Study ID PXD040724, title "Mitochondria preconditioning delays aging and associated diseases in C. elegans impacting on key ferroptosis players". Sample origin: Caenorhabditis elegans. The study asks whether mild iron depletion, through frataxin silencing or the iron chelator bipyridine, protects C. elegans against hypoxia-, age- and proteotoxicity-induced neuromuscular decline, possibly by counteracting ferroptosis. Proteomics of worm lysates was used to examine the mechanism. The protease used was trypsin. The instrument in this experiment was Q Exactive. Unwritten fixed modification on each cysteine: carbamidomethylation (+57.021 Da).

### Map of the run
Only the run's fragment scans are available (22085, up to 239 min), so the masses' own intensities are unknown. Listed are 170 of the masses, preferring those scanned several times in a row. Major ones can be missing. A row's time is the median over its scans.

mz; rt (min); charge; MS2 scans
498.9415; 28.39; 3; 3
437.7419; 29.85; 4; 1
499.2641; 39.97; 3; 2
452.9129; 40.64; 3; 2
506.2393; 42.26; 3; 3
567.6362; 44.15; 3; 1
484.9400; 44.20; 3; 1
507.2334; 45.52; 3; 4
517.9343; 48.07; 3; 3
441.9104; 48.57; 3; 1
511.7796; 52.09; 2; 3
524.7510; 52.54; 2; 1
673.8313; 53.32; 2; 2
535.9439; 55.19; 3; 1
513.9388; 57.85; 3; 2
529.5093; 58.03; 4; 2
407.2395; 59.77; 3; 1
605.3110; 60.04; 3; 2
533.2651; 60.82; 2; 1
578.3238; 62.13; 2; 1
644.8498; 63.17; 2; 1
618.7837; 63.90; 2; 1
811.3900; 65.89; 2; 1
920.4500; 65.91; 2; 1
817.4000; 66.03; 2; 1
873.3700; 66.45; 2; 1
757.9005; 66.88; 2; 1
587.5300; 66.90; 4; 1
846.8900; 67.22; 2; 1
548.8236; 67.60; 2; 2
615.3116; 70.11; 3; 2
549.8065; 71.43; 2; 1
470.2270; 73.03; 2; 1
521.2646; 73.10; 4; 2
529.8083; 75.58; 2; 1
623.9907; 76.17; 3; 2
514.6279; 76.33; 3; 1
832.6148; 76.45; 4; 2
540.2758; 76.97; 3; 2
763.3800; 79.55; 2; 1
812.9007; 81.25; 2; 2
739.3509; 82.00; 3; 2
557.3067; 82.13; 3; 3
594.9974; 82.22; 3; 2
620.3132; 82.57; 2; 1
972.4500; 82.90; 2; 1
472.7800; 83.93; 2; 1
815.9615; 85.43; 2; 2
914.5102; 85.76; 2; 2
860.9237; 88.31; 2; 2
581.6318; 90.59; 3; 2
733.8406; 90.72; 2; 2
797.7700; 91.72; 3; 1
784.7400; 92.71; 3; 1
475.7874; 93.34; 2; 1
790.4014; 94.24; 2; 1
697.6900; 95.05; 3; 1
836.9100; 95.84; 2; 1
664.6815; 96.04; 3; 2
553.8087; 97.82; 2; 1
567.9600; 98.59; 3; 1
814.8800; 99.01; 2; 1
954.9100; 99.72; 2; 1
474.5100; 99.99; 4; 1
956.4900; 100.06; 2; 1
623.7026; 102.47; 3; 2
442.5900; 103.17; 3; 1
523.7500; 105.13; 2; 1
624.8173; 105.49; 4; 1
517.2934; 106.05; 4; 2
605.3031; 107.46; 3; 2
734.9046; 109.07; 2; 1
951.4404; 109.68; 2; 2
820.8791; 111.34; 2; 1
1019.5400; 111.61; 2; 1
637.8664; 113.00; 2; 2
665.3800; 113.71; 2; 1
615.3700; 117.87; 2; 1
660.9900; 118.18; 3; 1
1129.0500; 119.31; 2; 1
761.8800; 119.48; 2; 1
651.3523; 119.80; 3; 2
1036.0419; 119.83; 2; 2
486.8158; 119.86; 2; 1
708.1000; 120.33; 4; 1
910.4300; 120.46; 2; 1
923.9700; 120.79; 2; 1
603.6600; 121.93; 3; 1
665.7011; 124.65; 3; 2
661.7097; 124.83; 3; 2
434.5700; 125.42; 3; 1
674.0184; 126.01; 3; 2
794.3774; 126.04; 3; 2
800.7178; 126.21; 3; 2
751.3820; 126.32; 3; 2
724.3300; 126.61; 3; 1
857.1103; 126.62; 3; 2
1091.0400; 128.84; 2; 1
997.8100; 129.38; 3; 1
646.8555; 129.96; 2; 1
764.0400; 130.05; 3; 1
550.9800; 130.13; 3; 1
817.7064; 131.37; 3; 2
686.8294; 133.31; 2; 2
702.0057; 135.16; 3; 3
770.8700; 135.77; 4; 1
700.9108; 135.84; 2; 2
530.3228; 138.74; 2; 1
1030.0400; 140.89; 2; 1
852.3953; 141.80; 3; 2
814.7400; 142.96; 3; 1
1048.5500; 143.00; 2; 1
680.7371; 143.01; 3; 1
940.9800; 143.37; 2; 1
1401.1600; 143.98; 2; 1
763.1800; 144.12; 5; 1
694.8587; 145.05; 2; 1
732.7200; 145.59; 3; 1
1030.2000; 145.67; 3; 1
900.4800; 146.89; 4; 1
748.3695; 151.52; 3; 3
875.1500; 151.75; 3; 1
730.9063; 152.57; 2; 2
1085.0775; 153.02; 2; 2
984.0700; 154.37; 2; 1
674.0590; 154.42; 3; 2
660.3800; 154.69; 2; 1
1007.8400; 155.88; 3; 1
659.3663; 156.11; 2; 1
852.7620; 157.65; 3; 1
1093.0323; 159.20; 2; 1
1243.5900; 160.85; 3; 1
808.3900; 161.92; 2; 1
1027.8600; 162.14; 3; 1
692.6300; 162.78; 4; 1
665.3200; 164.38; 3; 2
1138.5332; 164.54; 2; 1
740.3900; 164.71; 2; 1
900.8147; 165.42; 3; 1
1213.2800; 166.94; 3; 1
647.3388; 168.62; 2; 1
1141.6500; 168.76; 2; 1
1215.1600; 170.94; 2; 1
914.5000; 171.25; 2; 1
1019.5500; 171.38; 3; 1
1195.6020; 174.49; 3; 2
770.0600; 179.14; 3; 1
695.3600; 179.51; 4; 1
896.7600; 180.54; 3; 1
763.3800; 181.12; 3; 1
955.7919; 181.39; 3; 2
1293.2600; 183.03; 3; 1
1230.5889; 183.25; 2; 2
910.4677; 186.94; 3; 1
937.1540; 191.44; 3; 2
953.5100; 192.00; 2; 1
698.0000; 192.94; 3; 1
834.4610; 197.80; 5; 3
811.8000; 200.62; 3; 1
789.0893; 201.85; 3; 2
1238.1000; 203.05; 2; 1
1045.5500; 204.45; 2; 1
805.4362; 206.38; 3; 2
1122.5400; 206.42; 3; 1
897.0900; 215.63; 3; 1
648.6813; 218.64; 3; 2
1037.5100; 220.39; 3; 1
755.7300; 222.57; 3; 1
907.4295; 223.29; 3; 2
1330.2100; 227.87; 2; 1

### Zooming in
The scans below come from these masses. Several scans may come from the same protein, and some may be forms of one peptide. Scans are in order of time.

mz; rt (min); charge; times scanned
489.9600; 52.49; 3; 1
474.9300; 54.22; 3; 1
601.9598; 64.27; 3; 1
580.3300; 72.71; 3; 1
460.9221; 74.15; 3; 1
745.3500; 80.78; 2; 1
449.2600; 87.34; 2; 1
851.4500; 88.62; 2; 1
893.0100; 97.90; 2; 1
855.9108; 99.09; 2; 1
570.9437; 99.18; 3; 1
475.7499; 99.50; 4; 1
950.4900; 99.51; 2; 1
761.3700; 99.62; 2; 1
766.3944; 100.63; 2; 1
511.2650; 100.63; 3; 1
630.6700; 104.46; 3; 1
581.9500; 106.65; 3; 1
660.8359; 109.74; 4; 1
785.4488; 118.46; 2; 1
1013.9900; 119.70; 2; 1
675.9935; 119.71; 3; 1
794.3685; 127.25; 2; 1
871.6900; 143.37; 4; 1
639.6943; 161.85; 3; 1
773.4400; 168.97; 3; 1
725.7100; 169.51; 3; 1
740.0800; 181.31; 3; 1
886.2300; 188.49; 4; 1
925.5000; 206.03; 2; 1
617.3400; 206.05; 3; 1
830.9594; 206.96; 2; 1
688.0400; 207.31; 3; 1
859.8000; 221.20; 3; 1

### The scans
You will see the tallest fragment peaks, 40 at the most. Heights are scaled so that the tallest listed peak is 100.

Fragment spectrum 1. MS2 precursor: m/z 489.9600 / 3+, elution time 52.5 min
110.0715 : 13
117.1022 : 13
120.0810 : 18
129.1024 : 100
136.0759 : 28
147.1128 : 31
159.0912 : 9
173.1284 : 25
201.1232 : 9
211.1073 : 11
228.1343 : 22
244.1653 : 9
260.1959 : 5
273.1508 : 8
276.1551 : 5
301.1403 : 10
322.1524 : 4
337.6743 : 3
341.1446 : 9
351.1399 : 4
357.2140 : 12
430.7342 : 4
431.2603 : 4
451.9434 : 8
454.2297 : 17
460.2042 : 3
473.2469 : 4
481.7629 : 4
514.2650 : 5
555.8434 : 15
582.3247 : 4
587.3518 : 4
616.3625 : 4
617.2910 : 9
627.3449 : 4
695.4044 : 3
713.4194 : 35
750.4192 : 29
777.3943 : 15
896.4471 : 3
Annotated peaks: y1 +K 147.1128, y2 +I 260.1959, y5 +DQL 616.3625, y6 +P 713.4194, y6 2+ 357.2140, y10 2+ 555.8434, b5 514.2650, b6 +I 627.3449, y1-H2O 129.1024, y6-H2O 695.4044, b3-NH3 341.1446, int(PDQL) 454.2297
First choice: DNKGVIKPDQLIK [fairly confident, 90%]

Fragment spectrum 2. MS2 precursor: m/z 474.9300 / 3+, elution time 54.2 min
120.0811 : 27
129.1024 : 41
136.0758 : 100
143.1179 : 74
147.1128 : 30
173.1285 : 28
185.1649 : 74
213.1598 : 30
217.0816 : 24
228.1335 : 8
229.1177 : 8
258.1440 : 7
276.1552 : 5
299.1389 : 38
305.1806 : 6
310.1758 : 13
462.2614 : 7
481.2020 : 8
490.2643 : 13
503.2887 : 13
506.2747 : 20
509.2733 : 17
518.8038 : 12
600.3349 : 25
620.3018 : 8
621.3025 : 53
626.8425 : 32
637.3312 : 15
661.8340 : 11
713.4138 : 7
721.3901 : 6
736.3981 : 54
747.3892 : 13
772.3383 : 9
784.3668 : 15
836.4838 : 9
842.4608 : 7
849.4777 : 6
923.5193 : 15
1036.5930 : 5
Annotated peaks: y1 +K 147.1128, y2 +Y 310.1758, y7 836.4838, y8 +S 923.5193, y8 2+ 462.2614, y9 +L 1036.5930, y9 2+ 518.8038, y11 2+ +SE 626.8425, b3 +AVS 258.1440, y1-H2O 129.1024, a2 143.1179, imm. Y 136.0758
First choice: AVSELSGKEVLYK [confident, 99%]
Looks chimeric with: VIVQGFTGK (2+, m/z 474.78): b2 213.1598, y3 305.1806, y5 509.2733, y6 637.3312, y7 736.3981, y8 849.4777

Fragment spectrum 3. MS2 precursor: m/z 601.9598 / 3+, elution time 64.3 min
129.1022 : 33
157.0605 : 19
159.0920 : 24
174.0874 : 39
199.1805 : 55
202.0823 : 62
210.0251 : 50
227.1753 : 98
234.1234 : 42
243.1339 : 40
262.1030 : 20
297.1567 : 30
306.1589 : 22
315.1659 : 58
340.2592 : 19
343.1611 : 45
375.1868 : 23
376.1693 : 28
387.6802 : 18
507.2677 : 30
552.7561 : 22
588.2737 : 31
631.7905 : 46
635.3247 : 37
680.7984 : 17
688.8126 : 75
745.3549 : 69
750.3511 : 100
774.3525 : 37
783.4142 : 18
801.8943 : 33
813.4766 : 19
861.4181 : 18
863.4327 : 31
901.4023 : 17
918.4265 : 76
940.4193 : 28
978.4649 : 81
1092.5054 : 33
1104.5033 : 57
Annotated peaks: y8 918.4265, y9 +W 1104.5033, y9 2+ 552.7561, y10 2+ +A 588.2737, y11 2+ +S 631.7905, y12 2+ +N 688.8126, y13 2+ +I 745.3549, y14 2+ +L 801.8943, b2 +NS 202.0823, b3 +L 315.1659, y1-H2O 129.1022, y8-NH3 901.4023, b3-H2O 297.1567, a2 174.0874, int(LI-CO) 199.1805, int(LI) 227.1753, imm. W 159.0920
First choice: NSLINSAWGNEEREGK [confident, 99%]

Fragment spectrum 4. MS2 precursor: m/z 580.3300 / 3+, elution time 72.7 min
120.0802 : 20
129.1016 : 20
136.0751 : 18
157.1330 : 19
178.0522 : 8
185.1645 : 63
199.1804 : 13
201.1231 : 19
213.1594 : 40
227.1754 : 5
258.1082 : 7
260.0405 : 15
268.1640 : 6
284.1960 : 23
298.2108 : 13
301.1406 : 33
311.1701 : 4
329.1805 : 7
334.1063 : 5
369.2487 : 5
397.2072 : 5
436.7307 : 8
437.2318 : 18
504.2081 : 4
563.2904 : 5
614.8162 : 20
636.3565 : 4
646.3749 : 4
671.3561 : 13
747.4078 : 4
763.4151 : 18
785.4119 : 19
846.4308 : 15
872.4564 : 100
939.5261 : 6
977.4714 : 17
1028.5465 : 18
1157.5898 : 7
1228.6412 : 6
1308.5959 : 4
Annotated peaks: y7 872.4564, y7 2+ 436.7307, y9 +GV 1028.5465, y10 +E 1157.5898, y11 2+ +A 614.8162, y12 2+ +I 671.3561, y14 2+ +AI 763.4151, b2 +VI 213.1594, b3 +A 284.1960, y1-H2O 129.1016, a2 185.1645, int(II-CO) 199.1804, int(II) 227.1754, int(AEG) 258.1082, int(IAI) 298.2108, int(AIIA) 369.2487, y7 2+ isotope 437.2318
First choice: VIAIIAEGVPENQTRK selected as M+1 [confident, 99%]

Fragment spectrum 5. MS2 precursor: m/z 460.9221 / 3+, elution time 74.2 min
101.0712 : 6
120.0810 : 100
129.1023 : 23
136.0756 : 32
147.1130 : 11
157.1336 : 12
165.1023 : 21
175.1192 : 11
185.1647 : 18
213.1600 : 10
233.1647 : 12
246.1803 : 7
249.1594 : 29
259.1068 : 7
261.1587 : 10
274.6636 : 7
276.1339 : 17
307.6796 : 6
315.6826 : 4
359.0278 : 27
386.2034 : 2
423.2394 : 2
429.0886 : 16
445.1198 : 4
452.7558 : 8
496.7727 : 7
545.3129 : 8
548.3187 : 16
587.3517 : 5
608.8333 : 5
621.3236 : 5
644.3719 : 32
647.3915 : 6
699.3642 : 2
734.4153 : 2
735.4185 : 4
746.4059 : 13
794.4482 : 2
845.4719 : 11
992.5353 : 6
Annotated peaks: y1 +K 147.1130, y2 +V 246.1803, y6 746.4059, y7 +V 845.4719, y7 2+ 423.2394, y8 +F 992.5353, y8 2+ 496.7727, b2 +FQ 276.1339, y1-H2O 129.1023, y5-NH3 2+ 307.6796, b2-NH3 259.1068, int(QKE) 386.2034, imm. Q 101.0712, imm. F 120.0810
First choice: FQIFVDQKEVK [confident, 99%]

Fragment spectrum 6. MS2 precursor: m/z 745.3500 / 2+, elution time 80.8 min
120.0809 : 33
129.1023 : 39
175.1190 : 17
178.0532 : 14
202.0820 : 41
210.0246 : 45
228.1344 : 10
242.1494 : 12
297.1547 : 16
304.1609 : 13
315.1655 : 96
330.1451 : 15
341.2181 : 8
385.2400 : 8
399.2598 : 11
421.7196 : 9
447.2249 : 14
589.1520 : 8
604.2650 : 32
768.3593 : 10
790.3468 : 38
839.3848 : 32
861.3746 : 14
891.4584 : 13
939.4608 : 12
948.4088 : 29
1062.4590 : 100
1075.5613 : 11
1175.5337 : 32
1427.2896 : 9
Relative to scan 3, this peptide measures about 314.17 Da lighter. Recurring here: that scan's b2 and b3. Shifted by that mass: scan 3's y8 to 604.2650 (y5 here), y9 to 790.3468 (y6 here).
Annotated peaks: y1 +R 175.1190, y2 +E 304.1609, y5 +GNE 604.2650, y6 +W 790.3468, y7 +A 861.3746, y8 +S 948.4088, y9 +N 1062.4590, y10 +I 1175.5337, b2 +NS 202.0820, b3 +L 315.1655, b3-H2O 297.1547, int(IN) 228.1344, int(LIN) 341.2181
First choice: NSLINSAWGNEER [fairly confident, 90%]

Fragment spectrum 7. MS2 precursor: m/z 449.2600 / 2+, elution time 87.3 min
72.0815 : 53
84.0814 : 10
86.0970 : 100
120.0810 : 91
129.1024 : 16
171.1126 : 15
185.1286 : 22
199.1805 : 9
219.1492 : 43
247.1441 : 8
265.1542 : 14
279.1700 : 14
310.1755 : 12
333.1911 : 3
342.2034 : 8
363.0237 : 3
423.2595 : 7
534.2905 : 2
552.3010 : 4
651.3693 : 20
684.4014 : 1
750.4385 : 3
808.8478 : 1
Annotated peaks: y2 +YK 310.1755, y3 +L 423.2595, y4 +E 552.3010, y5 +V 651.3693, y6 +V 750.4385, b2 +FV 247.1441, y1-H2O 129.1024, y4-H2O 534.2905, a2 219.1492, int(VEL) 342.2034, imm. V 72.0815, imm. K-NH3 84.0814, imm. L/I 86.0970, imm. F 120.0810
First choice: FVVELYK [confident, 99%]

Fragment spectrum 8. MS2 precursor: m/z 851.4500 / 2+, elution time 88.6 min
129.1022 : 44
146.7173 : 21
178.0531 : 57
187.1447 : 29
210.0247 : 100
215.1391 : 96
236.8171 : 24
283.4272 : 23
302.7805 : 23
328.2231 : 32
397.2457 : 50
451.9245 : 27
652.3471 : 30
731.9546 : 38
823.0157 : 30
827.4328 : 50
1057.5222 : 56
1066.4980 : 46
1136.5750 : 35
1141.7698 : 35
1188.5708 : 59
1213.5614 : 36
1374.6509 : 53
Annotated peaks: y8 827.4328, y10 +TE 1057.5222, y11 +M 1188.5708, y13 +SV 1374.6509, b2 +TL 215.1391, b3 +L 328.2231, y1-H2O 129.1022, y6-NH3 652.3471, b4-H2O 397.2457, a2 187.1447
First choice: TLLSVMTEGTPRPDGK [fairly confident, 90%]

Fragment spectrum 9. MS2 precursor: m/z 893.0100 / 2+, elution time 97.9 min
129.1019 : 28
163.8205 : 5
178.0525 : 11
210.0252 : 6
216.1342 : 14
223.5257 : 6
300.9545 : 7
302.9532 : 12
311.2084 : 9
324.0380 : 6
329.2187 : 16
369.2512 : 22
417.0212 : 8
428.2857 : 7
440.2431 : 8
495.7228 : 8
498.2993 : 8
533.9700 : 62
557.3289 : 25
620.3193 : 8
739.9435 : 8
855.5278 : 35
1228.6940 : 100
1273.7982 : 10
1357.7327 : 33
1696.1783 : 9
Annotated peaks: y8 855.5278, y11 +PFE 1228.6940, y12 +E 1357.7327, b2 +SK 216.1342, b3 +L 329.2187, b4 +V 428.2857, b5 +E 557.3289, y1-H2O 129.1019, b3-H2O 311.2084
First choice: SKLVEPFEPGQTLIVK [fairly confident, 90%]

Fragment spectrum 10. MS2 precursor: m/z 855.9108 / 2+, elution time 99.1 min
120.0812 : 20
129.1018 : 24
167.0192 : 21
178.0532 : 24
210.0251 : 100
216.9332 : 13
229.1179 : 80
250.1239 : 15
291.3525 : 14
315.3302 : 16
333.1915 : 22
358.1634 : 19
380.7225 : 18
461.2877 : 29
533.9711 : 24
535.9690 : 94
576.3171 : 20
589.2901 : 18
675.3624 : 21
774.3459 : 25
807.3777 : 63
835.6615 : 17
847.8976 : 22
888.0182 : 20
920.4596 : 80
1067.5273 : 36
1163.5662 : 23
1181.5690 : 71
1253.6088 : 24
Annotated peaks: y2 +WK 333.1915, y3 +K 461.2877, y4 +D 576.3171, y6 +CA 807.3777, y7 +L 920.4596, y8 +F 1067.5273, y9 +N 1181.5690, b2 +LD 229.1179, b3 +E 358.1634, y1-H2O 129.1018, y9-H2O 1163.5662, b7-NH3 774.3459, imm. F 120.0812
First choice: LDETANFLCADKWK [confident, 99%]

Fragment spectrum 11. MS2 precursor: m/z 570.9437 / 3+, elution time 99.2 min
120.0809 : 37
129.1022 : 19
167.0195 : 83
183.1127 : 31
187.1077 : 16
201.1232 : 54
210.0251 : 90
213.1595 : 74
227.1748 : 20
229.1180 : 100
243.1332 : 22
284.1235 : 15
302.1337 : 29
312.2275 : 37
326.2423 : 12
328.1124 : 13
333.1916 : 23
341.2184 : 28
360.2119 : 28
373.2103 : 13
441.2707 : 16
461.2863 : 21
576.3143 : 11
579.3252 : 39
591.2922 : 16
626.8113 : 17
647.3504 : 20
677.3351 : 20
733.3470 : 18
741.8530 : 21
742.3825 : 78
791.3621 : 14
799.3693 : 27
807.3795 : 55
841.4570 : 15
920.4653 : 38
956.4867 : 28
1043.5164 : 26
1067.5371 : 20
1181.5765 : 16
Same neutral mass as scan 10, at another charge and at about the same time. Shared peaks include scan 10's b2, y2, y3, y4, y6, y7, y8 and y9.
Annotated peaks: y2 +WK 333.1916, y3 +K 461.2863, y4 +D 576.3143, y5 +A 647.3504, y6 +C 807.3795, y7 +L 920.4653, y8 +F 1067.5371, y9 +N 1181.5765, y9 2+ 591.2922, y10 2+ +A 626.8113, y11 2+ +T 677.3351, y12 2+ +E 741.8530, y13 2+ +D 799.3693, b2 +LD 229.1180, b7 791.3621, y1-H2O 129.1022, y12-NH3 2+ 733.3470, a2 201.1232, int(ETA-H2O) 284.1235, int(ETA) 302.1337, imm. F 120.0809
First choice: LDETANFLCADKWK [confident, 99%]

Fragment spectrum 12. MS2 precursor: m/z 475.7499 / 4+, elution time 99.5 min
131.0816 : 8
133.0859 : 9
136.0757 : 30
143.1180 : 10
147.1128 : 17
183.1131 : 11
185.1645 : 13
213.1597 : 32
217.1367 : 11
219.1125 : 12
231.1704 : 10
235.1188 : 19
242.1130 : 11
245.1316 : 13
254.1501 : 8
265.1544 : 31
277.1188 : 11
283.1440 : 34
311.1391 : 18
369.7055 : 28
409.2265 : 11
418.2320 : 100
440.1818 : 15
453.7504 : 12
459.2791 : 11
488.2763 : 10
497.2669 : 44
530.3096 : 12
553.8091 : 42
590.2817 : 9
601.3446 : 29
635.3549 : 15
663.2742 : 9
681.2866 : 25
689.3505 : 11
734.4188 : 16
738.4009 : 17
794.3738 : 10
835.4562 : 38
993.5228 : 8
Annotated peaks: y1 +K 147.1128, y4 +FHV 530.3096, y5 +A 601.3446, y6 +H 738.4009, y6 2+ 369.7055, y7 +P 835.4562, y7 2+ 418.2320, y8 2+ +A 453.7504, y9 +S 993.5228, y9 2+ 497.2669, y10 2+ +L 553.8091, b2 +YF 311.1391, b3 +E 440.1818, b6 +PSG 681.2866, b7 +L 794.3738, b6-H2O 663.2742, a2 283.1440, int(AF) 219.1125, int(PH) 235.1188, int(PSG) 242.1130, int(FE) 277.1188, int(PHAFH) 590.2817, int(PHAFHV) 689.3505, imm. Y 136.0757
First choice: YFEPSGLLSAPHAFHVK [confident, 99%]

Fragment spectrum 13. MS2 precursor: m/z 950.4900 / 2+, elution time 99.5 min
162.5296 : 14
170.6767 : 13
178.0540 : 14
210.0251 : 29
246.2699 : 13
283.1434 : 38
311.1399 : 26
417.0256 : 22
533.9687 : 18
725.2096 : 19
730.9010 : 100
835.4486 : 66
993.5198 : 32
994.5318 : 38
Same neutral mass as scan 12, in a different charge state and at about the same time. The peaks in common include that scan's b2, y7 and y9.
Annotated peaks: y7 835.4486, y9 +SA 993.5198, y14 2+ 730.9010, b2 +YF 311.1399, a2 283.1434, y9 isotope 994.5318
First choice: YFEPSGLLSAPHAFHVK [fairly confident, 90%]

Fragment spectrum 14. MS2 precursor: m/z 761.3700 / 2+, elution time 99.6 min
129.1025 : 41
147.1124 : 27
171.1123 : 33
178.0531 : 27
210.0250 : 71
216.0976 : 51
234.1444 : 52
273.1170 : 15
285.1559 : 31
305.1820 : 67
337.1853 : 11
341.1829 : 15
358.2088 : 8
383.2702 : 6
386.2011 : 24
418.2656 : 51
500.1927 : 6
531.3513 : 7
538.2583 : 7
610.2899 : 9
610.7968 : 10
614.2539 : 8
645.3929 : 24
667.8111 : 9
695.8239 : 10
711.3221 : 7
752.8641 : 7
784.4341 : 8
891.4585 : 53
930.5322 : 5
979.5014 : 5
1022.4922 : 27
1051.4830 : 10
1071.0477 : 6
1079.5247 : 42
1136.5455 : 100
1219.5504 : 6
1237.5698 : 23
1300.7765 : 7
Annotated peaks: y1 +K 147.1124, y2 +S 234.1444, y3 +A 305.1820, y4 +L 418.2656, y5 +I 531.3513, y6 +N 645.3929, y8 +MD 891.4585, y9 +M 1022.4922, y10 +G 1079.5247, y11 +G 1136.5455, b2 +IG 171.1123, b3 +N 285.1559, b4 +T 386.2011, y1-H2O 129.1025, y12-H2O 2+ 610.2899, y13-NH3 2+ 667.8111, y14-H2O 2+ 695.8239, b7-NH3 614.2539, a4 358.2088, precursor-NH3 2+ 752.8641, int(NT) 216.0976, int(GNT) 273.1170, y12-H2O 2+ isotope 610.7968
First choice: IGNTGGMMDNILASK [confident, 99%]

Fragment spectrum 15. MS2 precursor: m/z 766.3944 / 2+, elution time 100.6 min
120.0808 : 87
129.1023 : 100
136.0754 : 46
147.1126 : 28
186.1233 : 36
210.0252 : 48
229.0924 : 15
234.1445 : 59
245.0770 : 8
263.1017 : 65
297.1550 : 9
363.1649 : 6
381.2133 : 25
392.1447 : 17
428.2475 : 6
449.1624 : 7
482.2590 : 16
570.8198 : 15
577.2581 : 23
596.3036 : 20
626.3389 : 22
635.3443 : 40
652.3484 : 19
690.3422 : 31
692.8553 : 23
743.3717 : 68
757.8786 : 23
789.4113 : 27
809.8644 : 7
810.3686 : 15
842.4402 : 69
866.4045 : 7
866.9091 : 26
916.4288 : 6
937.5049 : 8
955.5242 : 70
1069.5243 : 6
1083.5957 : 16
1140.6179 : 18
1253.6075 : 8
Annotated peaks: y1 +K 147.1126, y2 +S 234.1445, y3 +F 381.2133, y4 +T 482.2590, y5 +N 596.3036, y6 +F 743.3717, y7 +V 842.4402, y8 +L 955.5242, y10 2+ +GK 570.8198, y11 2+ +E 635.3443, y12 2+ +D 692.8553, b2 +FD 263.1017, b3 +E 392.1447, b4 +G 449.1624, b5 +K 577.2581, b6 +L 690.3422, b7 +V 789.4113, y1-H2O 129.1023, y8-H2O 937.5049, y11-H2O 2+ 626.3389, precursor-NH3 2+ 757.8786, int(GK) 186.1233, int(DE) 245.0770, int(FNT) 363.1649, int(EGKL) 428.2475, imm. F 120.0808
First choice: FDEGKLVFNTFSK [confident, 99%]

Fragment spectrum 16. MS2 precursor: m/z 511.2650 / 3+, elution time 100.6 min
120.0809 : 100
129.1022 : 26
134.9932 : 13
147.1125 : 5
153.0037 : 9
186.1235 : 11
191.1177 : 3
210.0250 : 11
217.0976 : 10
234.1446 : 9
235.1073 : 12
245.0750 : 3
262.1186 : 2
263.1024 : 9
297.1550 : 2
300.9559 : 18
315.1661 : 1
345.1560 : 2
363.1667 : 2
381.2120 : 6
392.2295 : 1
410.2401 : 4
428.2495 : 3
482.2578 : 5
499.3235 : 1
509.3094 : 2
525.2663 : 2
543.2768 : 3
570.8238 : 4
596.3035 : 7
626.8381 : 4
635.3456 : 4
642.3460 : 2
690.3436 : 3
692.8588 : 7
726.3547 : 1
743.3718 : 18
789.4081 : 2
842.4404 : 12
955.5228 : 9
Same neutral mass as scan 15, at another charge and at about the same time. Shared peaks include that scan's y4, y5, y6, y7, y8, y10 2+, y11 2+ and y12 2+.
Annotated peaks: y1 +K 147.1125, y2 +S 234.1446, y3 +F 381.2120, y4 +T 482.2578, y5 +N 596.3035, y6 +F 743.3718, y7 +V 842.4404, y8 +L 955.5228, y10 2+ +GK 570.8238, y11 2+ +E 635.3456, y12 2+ +D 692.8588, b2 +FD 263.1024, b6 690.3436, b7 +V 789.4081, y1-H2O 129.1022, a2 235.1073, int(GK) 186.1235, int(DE) 245.0750, int(FN) 262.1186, int(EGK-H2O) 297.1550, int(EGK) 315.1661, int(FNT-H2O) 345.1560, int(FNT) 363.1667, int(EGKL) 428.2495, imm. F 120.0809
First choice: FDEGKLVFNTFSK [confident, 99%]

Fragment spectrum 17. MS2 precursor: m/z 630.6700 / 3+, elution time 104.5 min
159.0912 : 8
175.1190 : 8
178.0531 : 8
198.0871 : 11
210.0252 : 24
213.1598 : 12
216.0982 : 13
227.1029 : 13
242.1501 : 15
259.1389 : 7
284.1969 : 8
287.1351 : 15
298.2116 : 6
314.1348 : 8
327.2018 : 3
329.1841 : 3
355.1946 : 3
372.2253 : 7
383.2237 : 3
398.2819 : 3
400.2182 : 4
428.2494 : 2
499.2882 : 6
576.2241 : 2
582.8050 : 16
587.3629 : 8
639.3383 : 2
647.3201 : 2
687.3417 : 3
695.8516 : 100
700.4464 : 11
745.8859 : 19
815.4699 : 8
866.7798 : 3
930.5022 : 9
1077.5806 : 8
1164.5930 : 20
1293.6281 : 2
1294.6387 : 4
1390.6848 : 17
Annotated peaks: y1 +R 175.1190, y5 587.3629, y6 +L 700.4464, y7 +D 815.4699, y8 +D 930.5022, y9 +F 1077.5806, y10 +S 1164.5930, y10 2+ 582.8050, y11 2+ +E 647.3201, y12 +P 1390.6848, y12 2+ 695.8516, b3 +ASG 216.0982, b4 +A 287.1351, b5 +L 400.2182, b6 +V 499.2882, y12-NH3 2+ 687.3417, b3-H2O 198.0871, a4 259.1389, a5 372.2253, int(LV) 213.1598, int(PE) 227.1029, int(GAL) 242.1501, int(ALV) 284.1969, int(PES) 314.1348, int(SGAL) 329.1841
First choice: ASGALVPESFDDLGNKIR selected as M+1 [confident, 99%]

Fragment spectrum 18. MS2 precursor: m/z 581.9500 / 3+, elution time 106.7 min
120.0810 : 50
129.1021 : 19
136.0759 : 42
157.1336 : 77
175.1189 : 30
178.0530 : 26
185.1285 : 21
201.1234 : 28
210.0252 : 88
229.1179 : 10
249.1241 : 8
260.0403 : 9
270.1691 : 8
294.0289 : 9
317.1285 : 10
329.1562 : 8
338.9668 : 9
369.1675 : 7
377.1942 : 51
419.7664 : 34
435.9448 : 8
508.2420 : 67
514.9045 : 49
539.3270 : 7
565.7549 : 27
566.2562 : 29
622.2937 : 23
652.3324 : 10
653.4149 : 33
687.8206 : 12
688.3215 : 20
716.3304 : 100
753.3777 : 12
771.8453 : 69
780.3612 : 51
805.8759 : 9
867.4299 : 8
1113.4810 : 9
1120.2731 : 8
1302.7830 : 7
Annotated peaks: y1 +R 175.1189, y5 753.3777, y5 2+ 377.1942, y7 2+ +FD 508.2420, y8 2+ +D 565.7549, y9 2+ +L 622.2937, y10 2+ +M 687.8206, y11 2+ +G 716.3304, y12 2+ +Q 780.3612, b2 +AI 185.1285, y8-NH3 1113.4810, y12-NH3 2+ 771.8453, a2 157.1336, int(LD-CO) 201.1234, int(LD) 229.1179, int(QGM) 317.1285, imm. F 120.0810, imm. Y 136.0759, y8 2+ isotope 566.2562
First choice: AIQGMLDFDYVCRR [confident, 99%]

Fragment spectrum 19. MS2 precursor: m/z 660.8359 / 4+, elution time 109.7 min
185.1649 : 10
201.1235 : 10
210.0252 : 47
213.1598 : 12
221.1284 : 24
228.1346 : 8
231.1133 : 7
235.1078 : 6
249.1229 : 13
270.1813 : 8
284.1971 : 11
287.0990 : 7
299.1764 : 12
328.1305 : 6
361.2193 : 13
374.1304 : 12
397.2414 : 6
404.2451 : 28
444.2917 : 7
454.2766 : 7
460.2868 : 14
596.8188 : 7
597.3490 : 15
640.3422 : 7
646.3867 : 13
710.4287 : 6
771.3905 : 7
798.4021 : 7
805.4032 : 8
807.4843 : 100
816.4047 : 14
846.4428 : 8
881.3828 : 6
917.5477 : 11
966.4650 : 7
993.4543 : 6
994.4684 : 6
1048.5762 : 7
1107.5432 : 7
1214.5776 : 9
Annotated peaks: y3 +SVR 361.2193, y4 +V 460.2868, y5 +H 597.3490, y5 2+ 299.1764, y6 +L 710.4287, y7 +P 807.4843, y7 2+ 404.2451, y11 2+ 596.8188, y12 2+ +S 640.3422, y14 2+ +DF 771.3905, b2 +FT 249.1229, b11 1214.5776, b2-H2O 231.1133, a2 221.1284, int(TV) 201.1235, int(NL) 228.1346, int(FS) 235.1078, int(GND) 287.0990, int(SGND) 374.1304
First choice: FTVNLHTNTADFSGNDVPLHVSVR [fairly confident, 90%]

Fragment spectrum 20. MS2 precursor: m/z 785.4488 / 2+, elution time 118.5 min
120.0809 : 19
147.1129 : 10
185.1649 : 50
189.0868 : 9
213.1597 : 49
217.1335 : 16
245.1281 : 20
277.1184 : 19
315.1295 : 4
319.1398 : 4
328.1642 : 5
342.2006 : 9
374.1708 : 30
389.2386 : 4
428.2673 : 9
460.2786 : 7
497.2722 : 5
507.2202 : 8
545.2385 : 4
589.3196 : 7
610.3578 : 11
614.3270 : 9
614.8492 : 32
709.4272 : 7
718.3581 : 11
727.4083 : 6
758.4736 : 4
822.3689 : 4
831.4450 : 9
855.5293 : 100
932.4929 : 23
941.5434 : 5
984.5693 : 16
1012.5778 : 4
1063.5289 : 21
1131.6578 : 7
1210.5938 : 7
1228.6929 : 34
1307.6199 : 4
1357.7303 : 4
Relative to scan 9, this peptide measures about 215.12 Da lighter. Shared peaks include that scan's y8, y11 and y12. Moved by the same mass: that scan's b4 to 213.1597 (b2 here), b5 to 342.2006 (b3 here).
Annotated peaks: y1 +K 147.1129, y7 758.4736, y8 +P 855.5293, y8 2+ 428.2673, y9 +E 984.5693, y11 +PF 1228.6929, y11 2+ 614.8492, y12 +E 1357.7303, b2 +LV 213.1597, b3 +E 342.2006, a2 185.1649, int(PF-CO) 217.1335, int(PF) 245.1281, int(FE) 277.1184, int(EPF) 374.1708, int(PGQTL) 497.2722, int(PGQTLI) 610.3578, imm. F 120.0809
First choice: LVEPFEPGQTLIVK [confident, 99%]

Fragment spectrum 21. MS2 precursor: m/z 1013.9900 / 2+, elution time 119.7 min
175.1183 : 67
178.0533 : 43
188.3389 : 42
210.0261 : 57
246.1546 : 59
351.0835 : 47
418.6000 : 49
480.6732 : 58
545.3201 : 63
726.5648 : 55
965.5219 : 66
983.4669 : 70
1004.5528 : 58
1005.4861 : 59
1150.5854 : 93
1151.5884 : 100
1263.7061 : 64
Annotated peaks: y1 +R 175.1183, y2 +A 246.1546, y4 +WL 545.3201, y7 +KYE 965.5219, y9 +AN 1150.5854, y10 +I 1263.7061, y9 isotope 1151.5884
First choice: AGENFDEIANKYEWLAR selected as M+1 [leaning, 65%] or AGENFDEIAN[+0.9840]KYEWLAR [doubtful, 25%]

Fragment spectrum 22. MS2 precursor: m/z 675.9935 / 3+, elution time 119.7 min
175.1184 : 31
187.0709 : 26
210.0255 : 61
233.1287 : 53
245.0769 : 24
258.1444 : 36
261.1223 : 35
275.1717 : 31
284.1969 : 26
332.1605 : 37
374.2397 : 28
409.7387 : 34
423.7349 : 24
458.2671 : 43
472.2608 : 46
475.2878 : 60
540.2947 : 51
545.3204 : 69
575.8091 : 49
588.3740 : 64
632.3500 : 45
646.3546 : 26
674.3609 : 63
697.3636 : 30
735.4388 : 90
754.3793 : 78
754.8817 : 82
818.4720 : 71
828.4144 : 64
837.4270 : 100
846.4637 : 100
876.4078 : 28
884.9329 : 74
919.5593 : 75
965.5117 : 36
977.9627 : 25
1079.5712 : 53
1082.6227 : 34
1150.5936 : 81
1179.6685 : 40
Annotated peaks: y1 +R 175.1184, y4 +WLA 545.3204, y5 +E 674.3609, y6 +Y 837.4270, y7 +K 965.5117, y8 +N 1079.5712, y8 2+ 540.2947, y9 +A 1150.5936, y9 2+ 575.8091, y10 2+ +I 632.3500, y12 2+ +DE 754.3793, y14 2+ +NF 884.9329, y16 2+ +GE 977.9627, y14-NH3 2+ 876.4078, y12 2+ isotope 754.8817
First choice: AGENFDEIANKYEWLAR [confident, 99%]

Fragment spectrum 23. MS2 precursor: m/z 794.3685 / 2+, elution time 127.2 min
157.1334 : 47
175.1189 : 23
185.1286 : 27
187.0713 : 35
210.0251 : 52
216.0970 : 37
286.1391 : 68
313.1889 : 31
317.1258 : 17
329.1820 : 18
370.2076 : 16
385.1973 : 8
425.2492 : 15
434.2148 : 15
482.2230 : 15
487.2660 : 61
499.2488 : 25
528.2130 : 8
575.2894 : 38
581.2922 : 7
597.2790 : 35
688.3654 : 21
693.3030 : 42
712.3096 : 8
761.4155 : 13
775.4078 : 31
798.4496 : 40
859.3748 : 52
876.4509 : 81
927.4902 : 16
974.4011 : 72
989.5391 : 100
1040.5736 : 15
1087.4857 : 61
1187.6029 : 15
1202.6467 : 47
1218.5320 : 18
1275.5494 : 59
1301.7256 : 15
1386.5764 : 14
Compared with scan 18, this peptide measures about 156.11 Da lighter. The peaks in common include scan 18's b2 and y1. Moved by the same mass: scan 18's y5 to 597.2790 (y4 here).
Annotated peaks: y1 +R 175.1189, y3 +VC 434.2148, y4 +Y 597.2790, y5 +D 712.3096, y6 +F 859.3748, y7 +D 974.4011, y8 +L 1087.4857, y9 +M 1218.5320, y10 +G 1275.5494, b2 +AI 185.1286, b3 +Q 313.1889, b4 +G 370.2076, y11-NH3 1386.5764, y11-H2O 2+ 693.3030, a2 157.1334, int(QGM) 317.1258
First choice: AIQGMLDFDYVCR [confident, 99%]
Looks chimeric with: TNLAM[+15.9949]LEPTLPGWK (2+, m/z 793.92): b2 216.0970, b3 329.1820, y4 487.2660, y7 798.4496, y8 927.4902, y9 1040.5736

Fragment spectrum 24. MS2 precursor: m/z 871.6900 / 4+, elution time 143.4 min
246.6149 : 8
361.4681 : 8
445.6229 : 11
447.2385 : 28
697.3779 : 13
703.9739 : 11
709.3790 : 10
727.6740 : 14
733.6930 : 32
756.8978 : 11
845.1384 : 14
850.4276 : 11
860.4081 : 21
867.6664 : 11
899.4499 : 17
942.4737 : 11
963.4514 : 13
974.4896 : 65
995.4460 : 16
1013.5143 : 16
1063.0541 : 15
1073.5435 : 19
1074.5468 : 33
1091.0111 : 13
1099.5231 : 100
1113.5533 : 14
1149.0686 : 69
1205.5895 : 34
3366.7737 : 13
Annotated peaks: y4 447.2385, y6 +IH 697.3779, y8 +NY 974.4896, y9 +V 1073.5435, b15 2+ 899.4499, b17 2+ +ID 1013.5143, b19 2+ +GD 1099.5231, b20 2+ +V 1149.0686, b21 2+ +L 1205.5895, b19-NH3 2+ 1091.0111, y9 isotope 1074.5468
First choice: EYEHRVPLSSITHFTIDGDVLVNYIHWGGK selected as M+1 [fairly confident, 90%]

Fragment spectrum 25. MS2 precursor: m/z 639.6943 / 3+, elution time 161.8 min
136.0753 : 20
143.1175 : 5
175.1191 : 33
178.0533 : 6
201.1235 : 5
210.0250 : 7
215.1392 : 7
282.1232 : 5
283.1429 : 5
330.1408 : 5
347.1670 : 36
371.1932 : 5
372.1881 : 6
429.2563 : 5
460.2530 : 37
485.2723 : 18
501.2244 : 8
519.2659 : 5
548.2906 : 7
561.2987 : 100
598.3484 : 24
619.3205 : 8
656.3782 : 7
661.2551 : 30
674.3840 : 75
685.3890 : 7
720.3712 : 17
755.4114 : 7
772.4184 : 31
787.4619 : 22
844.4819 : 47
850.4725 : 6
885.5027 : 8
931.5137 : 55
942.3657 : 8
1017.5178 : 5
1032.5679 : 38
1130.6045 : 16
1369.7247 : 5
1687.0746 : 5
Annotated peaks: y1 +R 175.1191, y3 +GD 347.1670, y4 +I 460.2530, y5 +T 561.2987, y6 +L 674.3840, y7 +L 787.4619, y8 +G 844.4819, y9 +S 931.5137, y10 +T 1032.5679, b4 372.1881, b5 +L 485.2723, b6 +I 598.3484, b7 +S 685.3890, b8 +S 772.4184, b9 +L 885.5027, b12 +TSG 1130.6045, y3-NH3 330.1408, y6-H2O 656.3782, int(IS) 201.1235, int(LT) 215.1392
First choice: AGKDLISSLTSGLLTIGDR [confident, 99%]

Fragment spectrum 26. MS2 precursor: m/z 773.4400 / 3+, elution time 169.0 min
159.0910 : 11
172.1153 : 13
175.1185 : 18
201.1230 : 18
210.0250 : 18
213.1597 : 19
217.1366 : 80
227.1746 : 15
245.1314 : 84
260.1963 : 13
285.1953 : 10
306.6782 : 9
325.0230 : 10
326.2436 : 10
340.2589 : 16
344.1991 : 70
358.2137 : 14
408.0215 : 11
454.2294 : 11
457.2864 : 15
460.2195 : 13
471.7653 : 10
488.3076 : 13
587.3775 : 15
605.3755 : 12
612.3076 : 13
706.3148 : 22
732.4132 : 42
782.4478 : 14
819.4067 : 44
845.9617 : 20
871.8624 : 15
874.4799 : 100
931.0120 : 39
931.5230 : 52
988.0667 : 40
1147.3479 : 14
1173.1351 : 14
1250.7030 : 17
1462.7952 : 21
Annotated peaks: y2 +LK 260.1963, y4 +DL 488.3076, y5 +V 587.3775, y13 1462.7952, y15 2+ +EV 845.9617, y16 2+ +G 874.4799, y17 2+ +L 931.0120, b2 +MI 245.1314, b3 +V 344.1991, b4 +L 457.2864, a2 217.1366, int(IV) 213.1597, int(LL) 227.1746, int(IVL) 326.2436
First choice: MIVLLGEVGGVEEYKIVDLLK selected as M+1 [fairly confident, 90%]

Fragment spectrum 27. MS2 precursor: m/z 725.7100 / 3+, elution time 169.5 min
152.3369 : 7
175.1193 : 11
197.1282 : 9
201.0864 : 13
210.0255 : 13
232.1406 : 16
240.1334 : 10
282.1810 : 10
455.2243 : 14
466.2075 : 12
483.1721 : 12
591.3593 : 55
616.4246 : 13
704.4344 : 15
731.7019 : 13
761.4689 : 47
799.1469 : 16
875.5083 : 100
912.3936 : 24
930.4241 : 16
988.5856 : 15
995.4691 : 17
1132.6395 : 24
Annotated peaks: y1 +R 175.1193, y2 +G 232.1406, y5 +FVL 591.3593, y6 +L 704.4344, y7 +G 761.4689, y8 +N 875.5083, y9 +L 988.5856, y11 +GS 1132.6395, b8-H2O 912.3936, int(EA) 201.0864
First choice: QEAEETIEIGSLNGLFVLGR [fairly confident, 90%]

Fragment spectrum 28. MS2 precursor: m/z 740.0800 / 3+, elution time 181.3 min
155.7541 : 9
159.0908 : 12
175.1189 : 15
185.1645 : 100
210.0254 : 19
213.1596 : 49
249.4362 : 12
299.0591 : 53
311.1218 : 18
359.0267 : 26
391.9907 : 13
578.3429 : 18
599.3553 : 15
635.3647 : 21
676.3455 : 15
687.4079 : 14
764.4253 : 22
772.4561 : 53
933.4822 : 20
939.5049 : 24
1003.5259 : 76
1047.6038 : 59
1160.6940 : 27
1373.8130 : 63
Annotated peaks: y1 +R 175.1189, y4 +FQK 578.3429, y5 +W 764.4253, y8 +GLL 1047.6038, y9 +L 1160.6940, y12 +GGV 1373.8130, y12 2+ 687.4079, y14 2+ +GI 772.4561, y18 2+ 1003.5259, b2 +VL 213.1596, a2 185.1645, imm. W 159.0908
First choice: VLESDMGIGGVLGLLWFQKR [fairly confident, 90%]

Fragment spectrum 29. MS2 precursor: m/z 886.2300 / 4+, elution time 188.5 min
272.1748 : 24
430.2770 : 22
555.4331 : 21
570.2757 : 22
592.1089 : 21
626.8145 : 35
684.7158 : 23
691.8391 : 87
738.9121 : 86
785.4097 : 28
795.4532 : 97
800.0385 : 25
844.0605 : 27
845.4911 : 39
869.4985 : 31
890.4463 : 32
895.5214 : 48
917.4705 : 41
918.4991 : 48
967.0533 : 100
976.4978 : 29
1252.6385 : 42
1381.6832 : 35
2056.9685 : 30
Annotated peaks: y4 430.2770, y13 2+ 738.9121, y14 2+ +L 795.4532, y17 2+ +PFV 967.0533, b8 976.4978, b9 2+ +Y 570.2757, b10 +L 1252.6385, b10 2+ 626.8145, b11 +E 1381.6832
First choice: AYKDLHFTYLEINPFVLLNNQIHVLDLAAR selected as M+1 [leaning, 70%] or AYKDLHFTYLEIN[+0.9840]PFVLLNNQIHVLDLAAR [doubtful, 20%]

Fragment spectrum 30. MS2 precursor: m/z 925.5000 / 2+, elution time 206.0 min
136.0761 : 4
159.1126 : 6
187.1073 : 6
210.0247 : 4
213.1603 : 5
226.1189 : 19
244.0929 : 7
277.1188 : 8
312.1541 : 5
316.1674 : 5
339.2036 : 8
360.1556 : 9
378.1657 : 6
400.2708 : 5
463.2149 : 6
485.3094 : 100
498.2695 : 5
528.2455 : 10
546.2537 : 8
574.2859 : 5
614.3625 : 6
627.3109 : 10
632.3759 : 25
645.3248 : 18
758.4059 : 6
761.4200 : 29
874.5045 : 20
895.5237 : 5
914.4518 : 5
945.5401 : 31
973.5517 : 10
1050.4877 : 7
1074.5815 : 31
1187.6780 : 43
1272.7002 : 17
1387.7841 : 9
Annotated peaks: y4 485.3094, y5 +F 632.3759, y6 +E 761.4200, y7 +L 874.5045, y8 +A 945.5401, y9 +E 1074.5815, y10 +L 1187.6780, y12 +TV 1387.7841, b2 +SV 187.1073, b4 +FE 463.2149, b3-H2O 316.1674, b5-H2O 546.2537, b6-H2O 645.3248, b7-H2O 758.4059, a2 159.1126, int(VL) 213.1603, int(PQ) 226.1189, int(FE) 277.1188, int(PQI) 339.2036, int(FET-H2O) 360.1556, int(FET) 378.1657
First choice: SVFETVLEALEFPQIK [confident, 99%]

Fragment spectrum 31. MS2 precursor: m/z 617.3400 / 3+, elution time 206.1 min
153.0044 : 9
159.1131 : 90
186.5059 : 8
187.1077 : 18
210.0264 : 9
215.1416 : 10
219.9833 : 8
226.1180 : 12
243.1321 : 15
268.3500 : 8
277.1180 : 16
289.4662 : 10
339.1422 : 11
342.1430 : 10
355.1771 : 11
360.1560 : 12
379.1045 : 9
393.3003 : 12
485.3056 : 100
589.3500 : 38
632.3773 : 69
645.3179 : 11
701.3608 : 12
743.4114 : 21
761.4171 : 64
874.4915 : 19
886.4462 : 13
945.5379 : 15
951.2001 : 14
The same neutral mass as scan 30, in a different charge state and at about the same time. Shared peaks include scan 30's b2, y4, y5, y6, y7 and y8.
Annotated peaks: y4 485.3056, y5 +F 632.3773, y6 +E 761.4171, y7 +L 874.4915, y8 +A 945.5379, b2 +SV 187.1077, y6-H2O 743.4114, b6-H2O 645.3179, a2 159.1131, int(PQ) 226.1180, int(LE) 243.1321, int(FE) 277.1180
First choice: SVFETVLEALEFPQIK [fairly confident, 90%]

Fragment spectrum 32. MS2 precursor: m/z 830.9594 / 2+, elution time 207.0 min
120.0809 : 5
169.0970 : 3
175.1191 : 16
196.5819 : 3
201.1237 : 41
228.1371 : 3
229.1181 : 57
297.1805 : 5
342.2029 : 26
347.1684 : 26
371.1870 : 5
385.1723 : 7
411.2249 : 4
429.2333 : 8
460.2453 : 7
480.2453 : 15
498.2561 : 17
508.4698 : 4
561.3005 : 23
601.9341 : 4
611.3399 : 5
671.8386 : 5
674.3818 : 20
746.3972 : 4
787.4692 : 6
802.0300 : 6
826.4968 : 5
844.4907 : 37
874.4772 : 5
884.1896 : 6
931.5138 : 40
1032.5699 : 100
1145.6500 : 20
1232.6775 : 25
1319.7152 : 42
Compared with scan 25, this peptide measures about 256.16 Da lighter. The peaks in common include scan 25's y3, y4, y5, y6, y7, y8, y9 and y10. Moved by the same mass: that scan's b5 to 229.1181 (b2 here), b7 to 429.2333 (b4 here).
Annotated peaks: y1 +R 175.1191, y3 +GD 347.1684, y4 +I 460.2453, y5 +T 561.3005, y6 +L 674.3818, y7 +L 787.4692, y8 +G 844.4907, y9 +S 931.5138, y10 +T 1032.5699, y11 +L 1145.6500, y12 +S 1232.6775, y13 +S 1319.7152, b2 +DL 229.1181, b3 +I 342.2029, b4 +S 429.2333, b4-H2O 411.2249, b5-H2O 498.2561, b6-H2O 611.3399, a2 201.1237
First choice: DLISSLTSGLLTIGDR [confident, 99%]

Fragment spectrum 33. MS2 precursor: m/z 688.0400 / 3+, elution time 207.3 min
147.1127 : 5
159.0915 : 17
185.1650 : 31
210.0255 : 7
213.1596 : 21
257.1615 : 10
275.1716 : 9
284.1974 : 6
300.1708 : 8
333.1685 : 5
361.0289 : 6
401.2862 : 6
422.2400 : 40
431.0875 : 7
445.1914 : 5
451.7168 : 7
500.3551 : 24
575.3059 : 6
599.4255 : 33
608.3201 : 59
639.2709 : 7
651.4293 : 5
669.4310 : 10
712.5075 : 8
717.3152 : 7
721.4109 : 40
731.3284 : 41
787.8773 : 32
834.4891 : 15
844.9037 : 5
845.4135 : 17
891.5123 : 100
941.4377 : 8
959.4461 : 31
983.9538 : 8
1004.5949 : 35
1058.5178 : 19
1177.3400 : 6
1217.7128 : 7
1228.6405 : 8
Against scan 28, this peptide measures about 156.12 Da lighter. The peaks in common include that scan's b2. Moved by the same mass: that scan's y5 to 608.3201 (y4 here), y9 to 1004.5949 (y8 here), y12 to 1217.7128 (y11 here).
Annotated peaks: y1 +K 147.1127, y2 +Q 275.1716, y3 +F 422.2400, y4 +W 608.3201, y5 +L 721.4109, y6 +L 834.4891, y7 +G 891.5123, y8 +L 1004.5949, y11 +GGV 1217.7128, b2 +VL 213.1596, b8 845.4135, b10 +GG 959.4461, b11 +V 1058.5178, b13 +LG 1228.6405, y2-H2O 257.1615, b10-H2O 941.4377, a2 185.1650, int(LGL) 284.1974, int(LW) 300.1708, int(LESD) 445.1914, imm. W 159.0915
First choice: VLESDMGIGGVLGLLWFQK [confident, 99%]

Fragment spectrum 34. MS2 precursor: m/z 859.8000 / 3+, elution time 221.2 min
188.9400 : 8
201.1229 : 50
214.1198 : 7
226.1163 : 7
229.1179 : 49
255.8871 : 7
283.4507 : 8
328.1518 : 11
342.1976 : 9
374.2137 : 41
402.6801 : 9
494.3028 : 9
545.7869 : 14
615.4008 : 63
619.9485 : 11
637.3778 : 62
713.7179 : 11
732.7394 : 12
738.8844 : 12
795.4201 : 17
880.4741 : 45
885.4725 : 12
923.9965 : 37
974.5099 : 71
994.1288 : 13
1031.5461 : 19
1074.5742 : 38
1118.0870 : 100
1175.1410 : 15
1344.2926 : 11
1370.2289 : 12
Annotated peaks: y4 374.2137, y11 2+ 545.7869, y15 2+ 738.8844, y16 2+ +L 795.4201, y18 2+ +GL 880.4741, y20 2+ +TS 974.5099, y22 2+ +SL 1074.5742, y23 2+ +S 1118.0870, b2 +DL 229.1179, b3 +I 342.1976, b18 2+ 923.9965, a2 201.1229
First choice: DLISSLTSGLLTIGDRFGGALDGAAR selected as M+1 [fairly confident, 90%]

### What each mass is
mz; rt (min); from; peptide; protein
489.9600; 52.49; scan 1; DNKGVIKPDQLIK; acly-1
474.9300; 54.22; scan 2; AVSELSGKEVLYK; acly-1
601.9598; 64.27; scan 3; NSLINSAWGNEEREGK; lec-2
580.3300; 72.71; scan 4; VIAIIAEGVPENQTRK selected as M+1; acly-1
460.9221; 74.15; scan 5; FQIFVDQKEVK; lec-2
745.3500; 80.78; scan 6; NSLINSAWGNEER; lec-2
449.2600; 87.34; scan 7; FVVELYK; acly-1
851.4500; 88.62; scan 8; TLLSVMTEGTPRPDGK; acly-1
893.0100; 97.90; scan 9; SKLVEPFEPGQTLIVK; lec-2
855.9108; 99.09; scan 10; LDETANFLCADKWK; acly-1
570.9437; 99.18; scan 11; LDETANFLCADKWK; acly-1
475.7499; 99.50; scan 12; YFEPSGLLSAPHAFHVK; acly-1
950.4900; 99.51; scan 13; YFEPSGLLSAPHAFHVK; acly-1
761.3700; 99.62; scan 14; IGNTGGMMDNILASK; acly-1
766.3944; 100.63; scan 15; FDEGKLVFNTFSK; lec-2
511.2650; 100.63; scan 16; FDEGKLVFNTFSK; lec-2
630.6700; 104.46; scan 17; ASGALVPESFDDLGNKIR selected as M+1; acly-1
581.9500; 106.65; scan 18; AIQGMLDFDYVCRR; acly-1
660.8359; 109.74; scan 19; FTVNLHTNTADFSGNDVPLHVSVR; lec-2
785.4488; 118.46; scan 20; LVEPFEPGQTLIVK; lec-2
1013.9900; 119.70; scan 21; AGENFDEIANKYEWLAR selected as M+1 (uncertain); acly-1
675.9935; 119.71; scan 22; AGENFDEIANKYEWLAR; acly-1
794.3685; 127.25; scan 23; AIQGMLDFDYVCR; acly-1
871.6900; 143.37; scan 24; EYEHRVPLSSITHFTIDGDVLVNYIHWGGK selected as M+1; lec-2
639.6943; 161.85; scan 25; AGKDLISSLTSGLLTIGDR; acly-1
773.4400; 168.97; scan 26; MIVLLGEVGGVEEYKIVDLLK selected as M+1; acly-1
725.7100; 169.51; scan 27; QEAEETIEIGSLNGLFVLGR; acly-1
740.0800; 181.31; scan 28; VLESDMGIGGVLGLLWFQKR; acly-1
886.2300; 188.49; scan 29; AYKDLHFTYLEINPFVLLNNQIHVLDLAAR selected as M+1 (uncertain); acly-1
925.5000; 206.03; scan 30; SVFETVLEALEFPQIK; acly-1
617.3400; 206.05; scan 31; SVFETVLEALEFPQIK; acly-1
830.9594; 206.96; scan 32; DLISSLTSGLLTIGDR; acly-1
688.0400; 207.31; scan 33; VLESDMGIGGVLGLLWFQK; acly-1
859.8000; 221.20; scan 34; DLISSLTSGLLTIGDRFGGALDGAAR selected as M+1; acly-1

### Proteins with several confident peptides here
- Scans 1, 2, 4, 7, 8, 10, 11, 12, 13, 14, 17, 18, 21, 22, 23, 25, 26, 27, 28, 29, 30, 31, 32, 33 and 34: 21 peptides of Probable ATP-citrate synthase (acly-1, P53585). These scans cover residues 5-64, 185-235, 333-348, 508-521, 577-608, 636-650, 712-732, 781-798, 862-881, 916-944 and 1049-1068 of its 1106 residues.
- Scans 3, 5, 6, 9, 15, 16, 19, 20 and 24: 8 peptides of 32 kDa GBP (lec-2, Q20684). These scans cover residues 980-995, 1005-1041, 1071-1111 and 1172-1187 of its 1245 residues.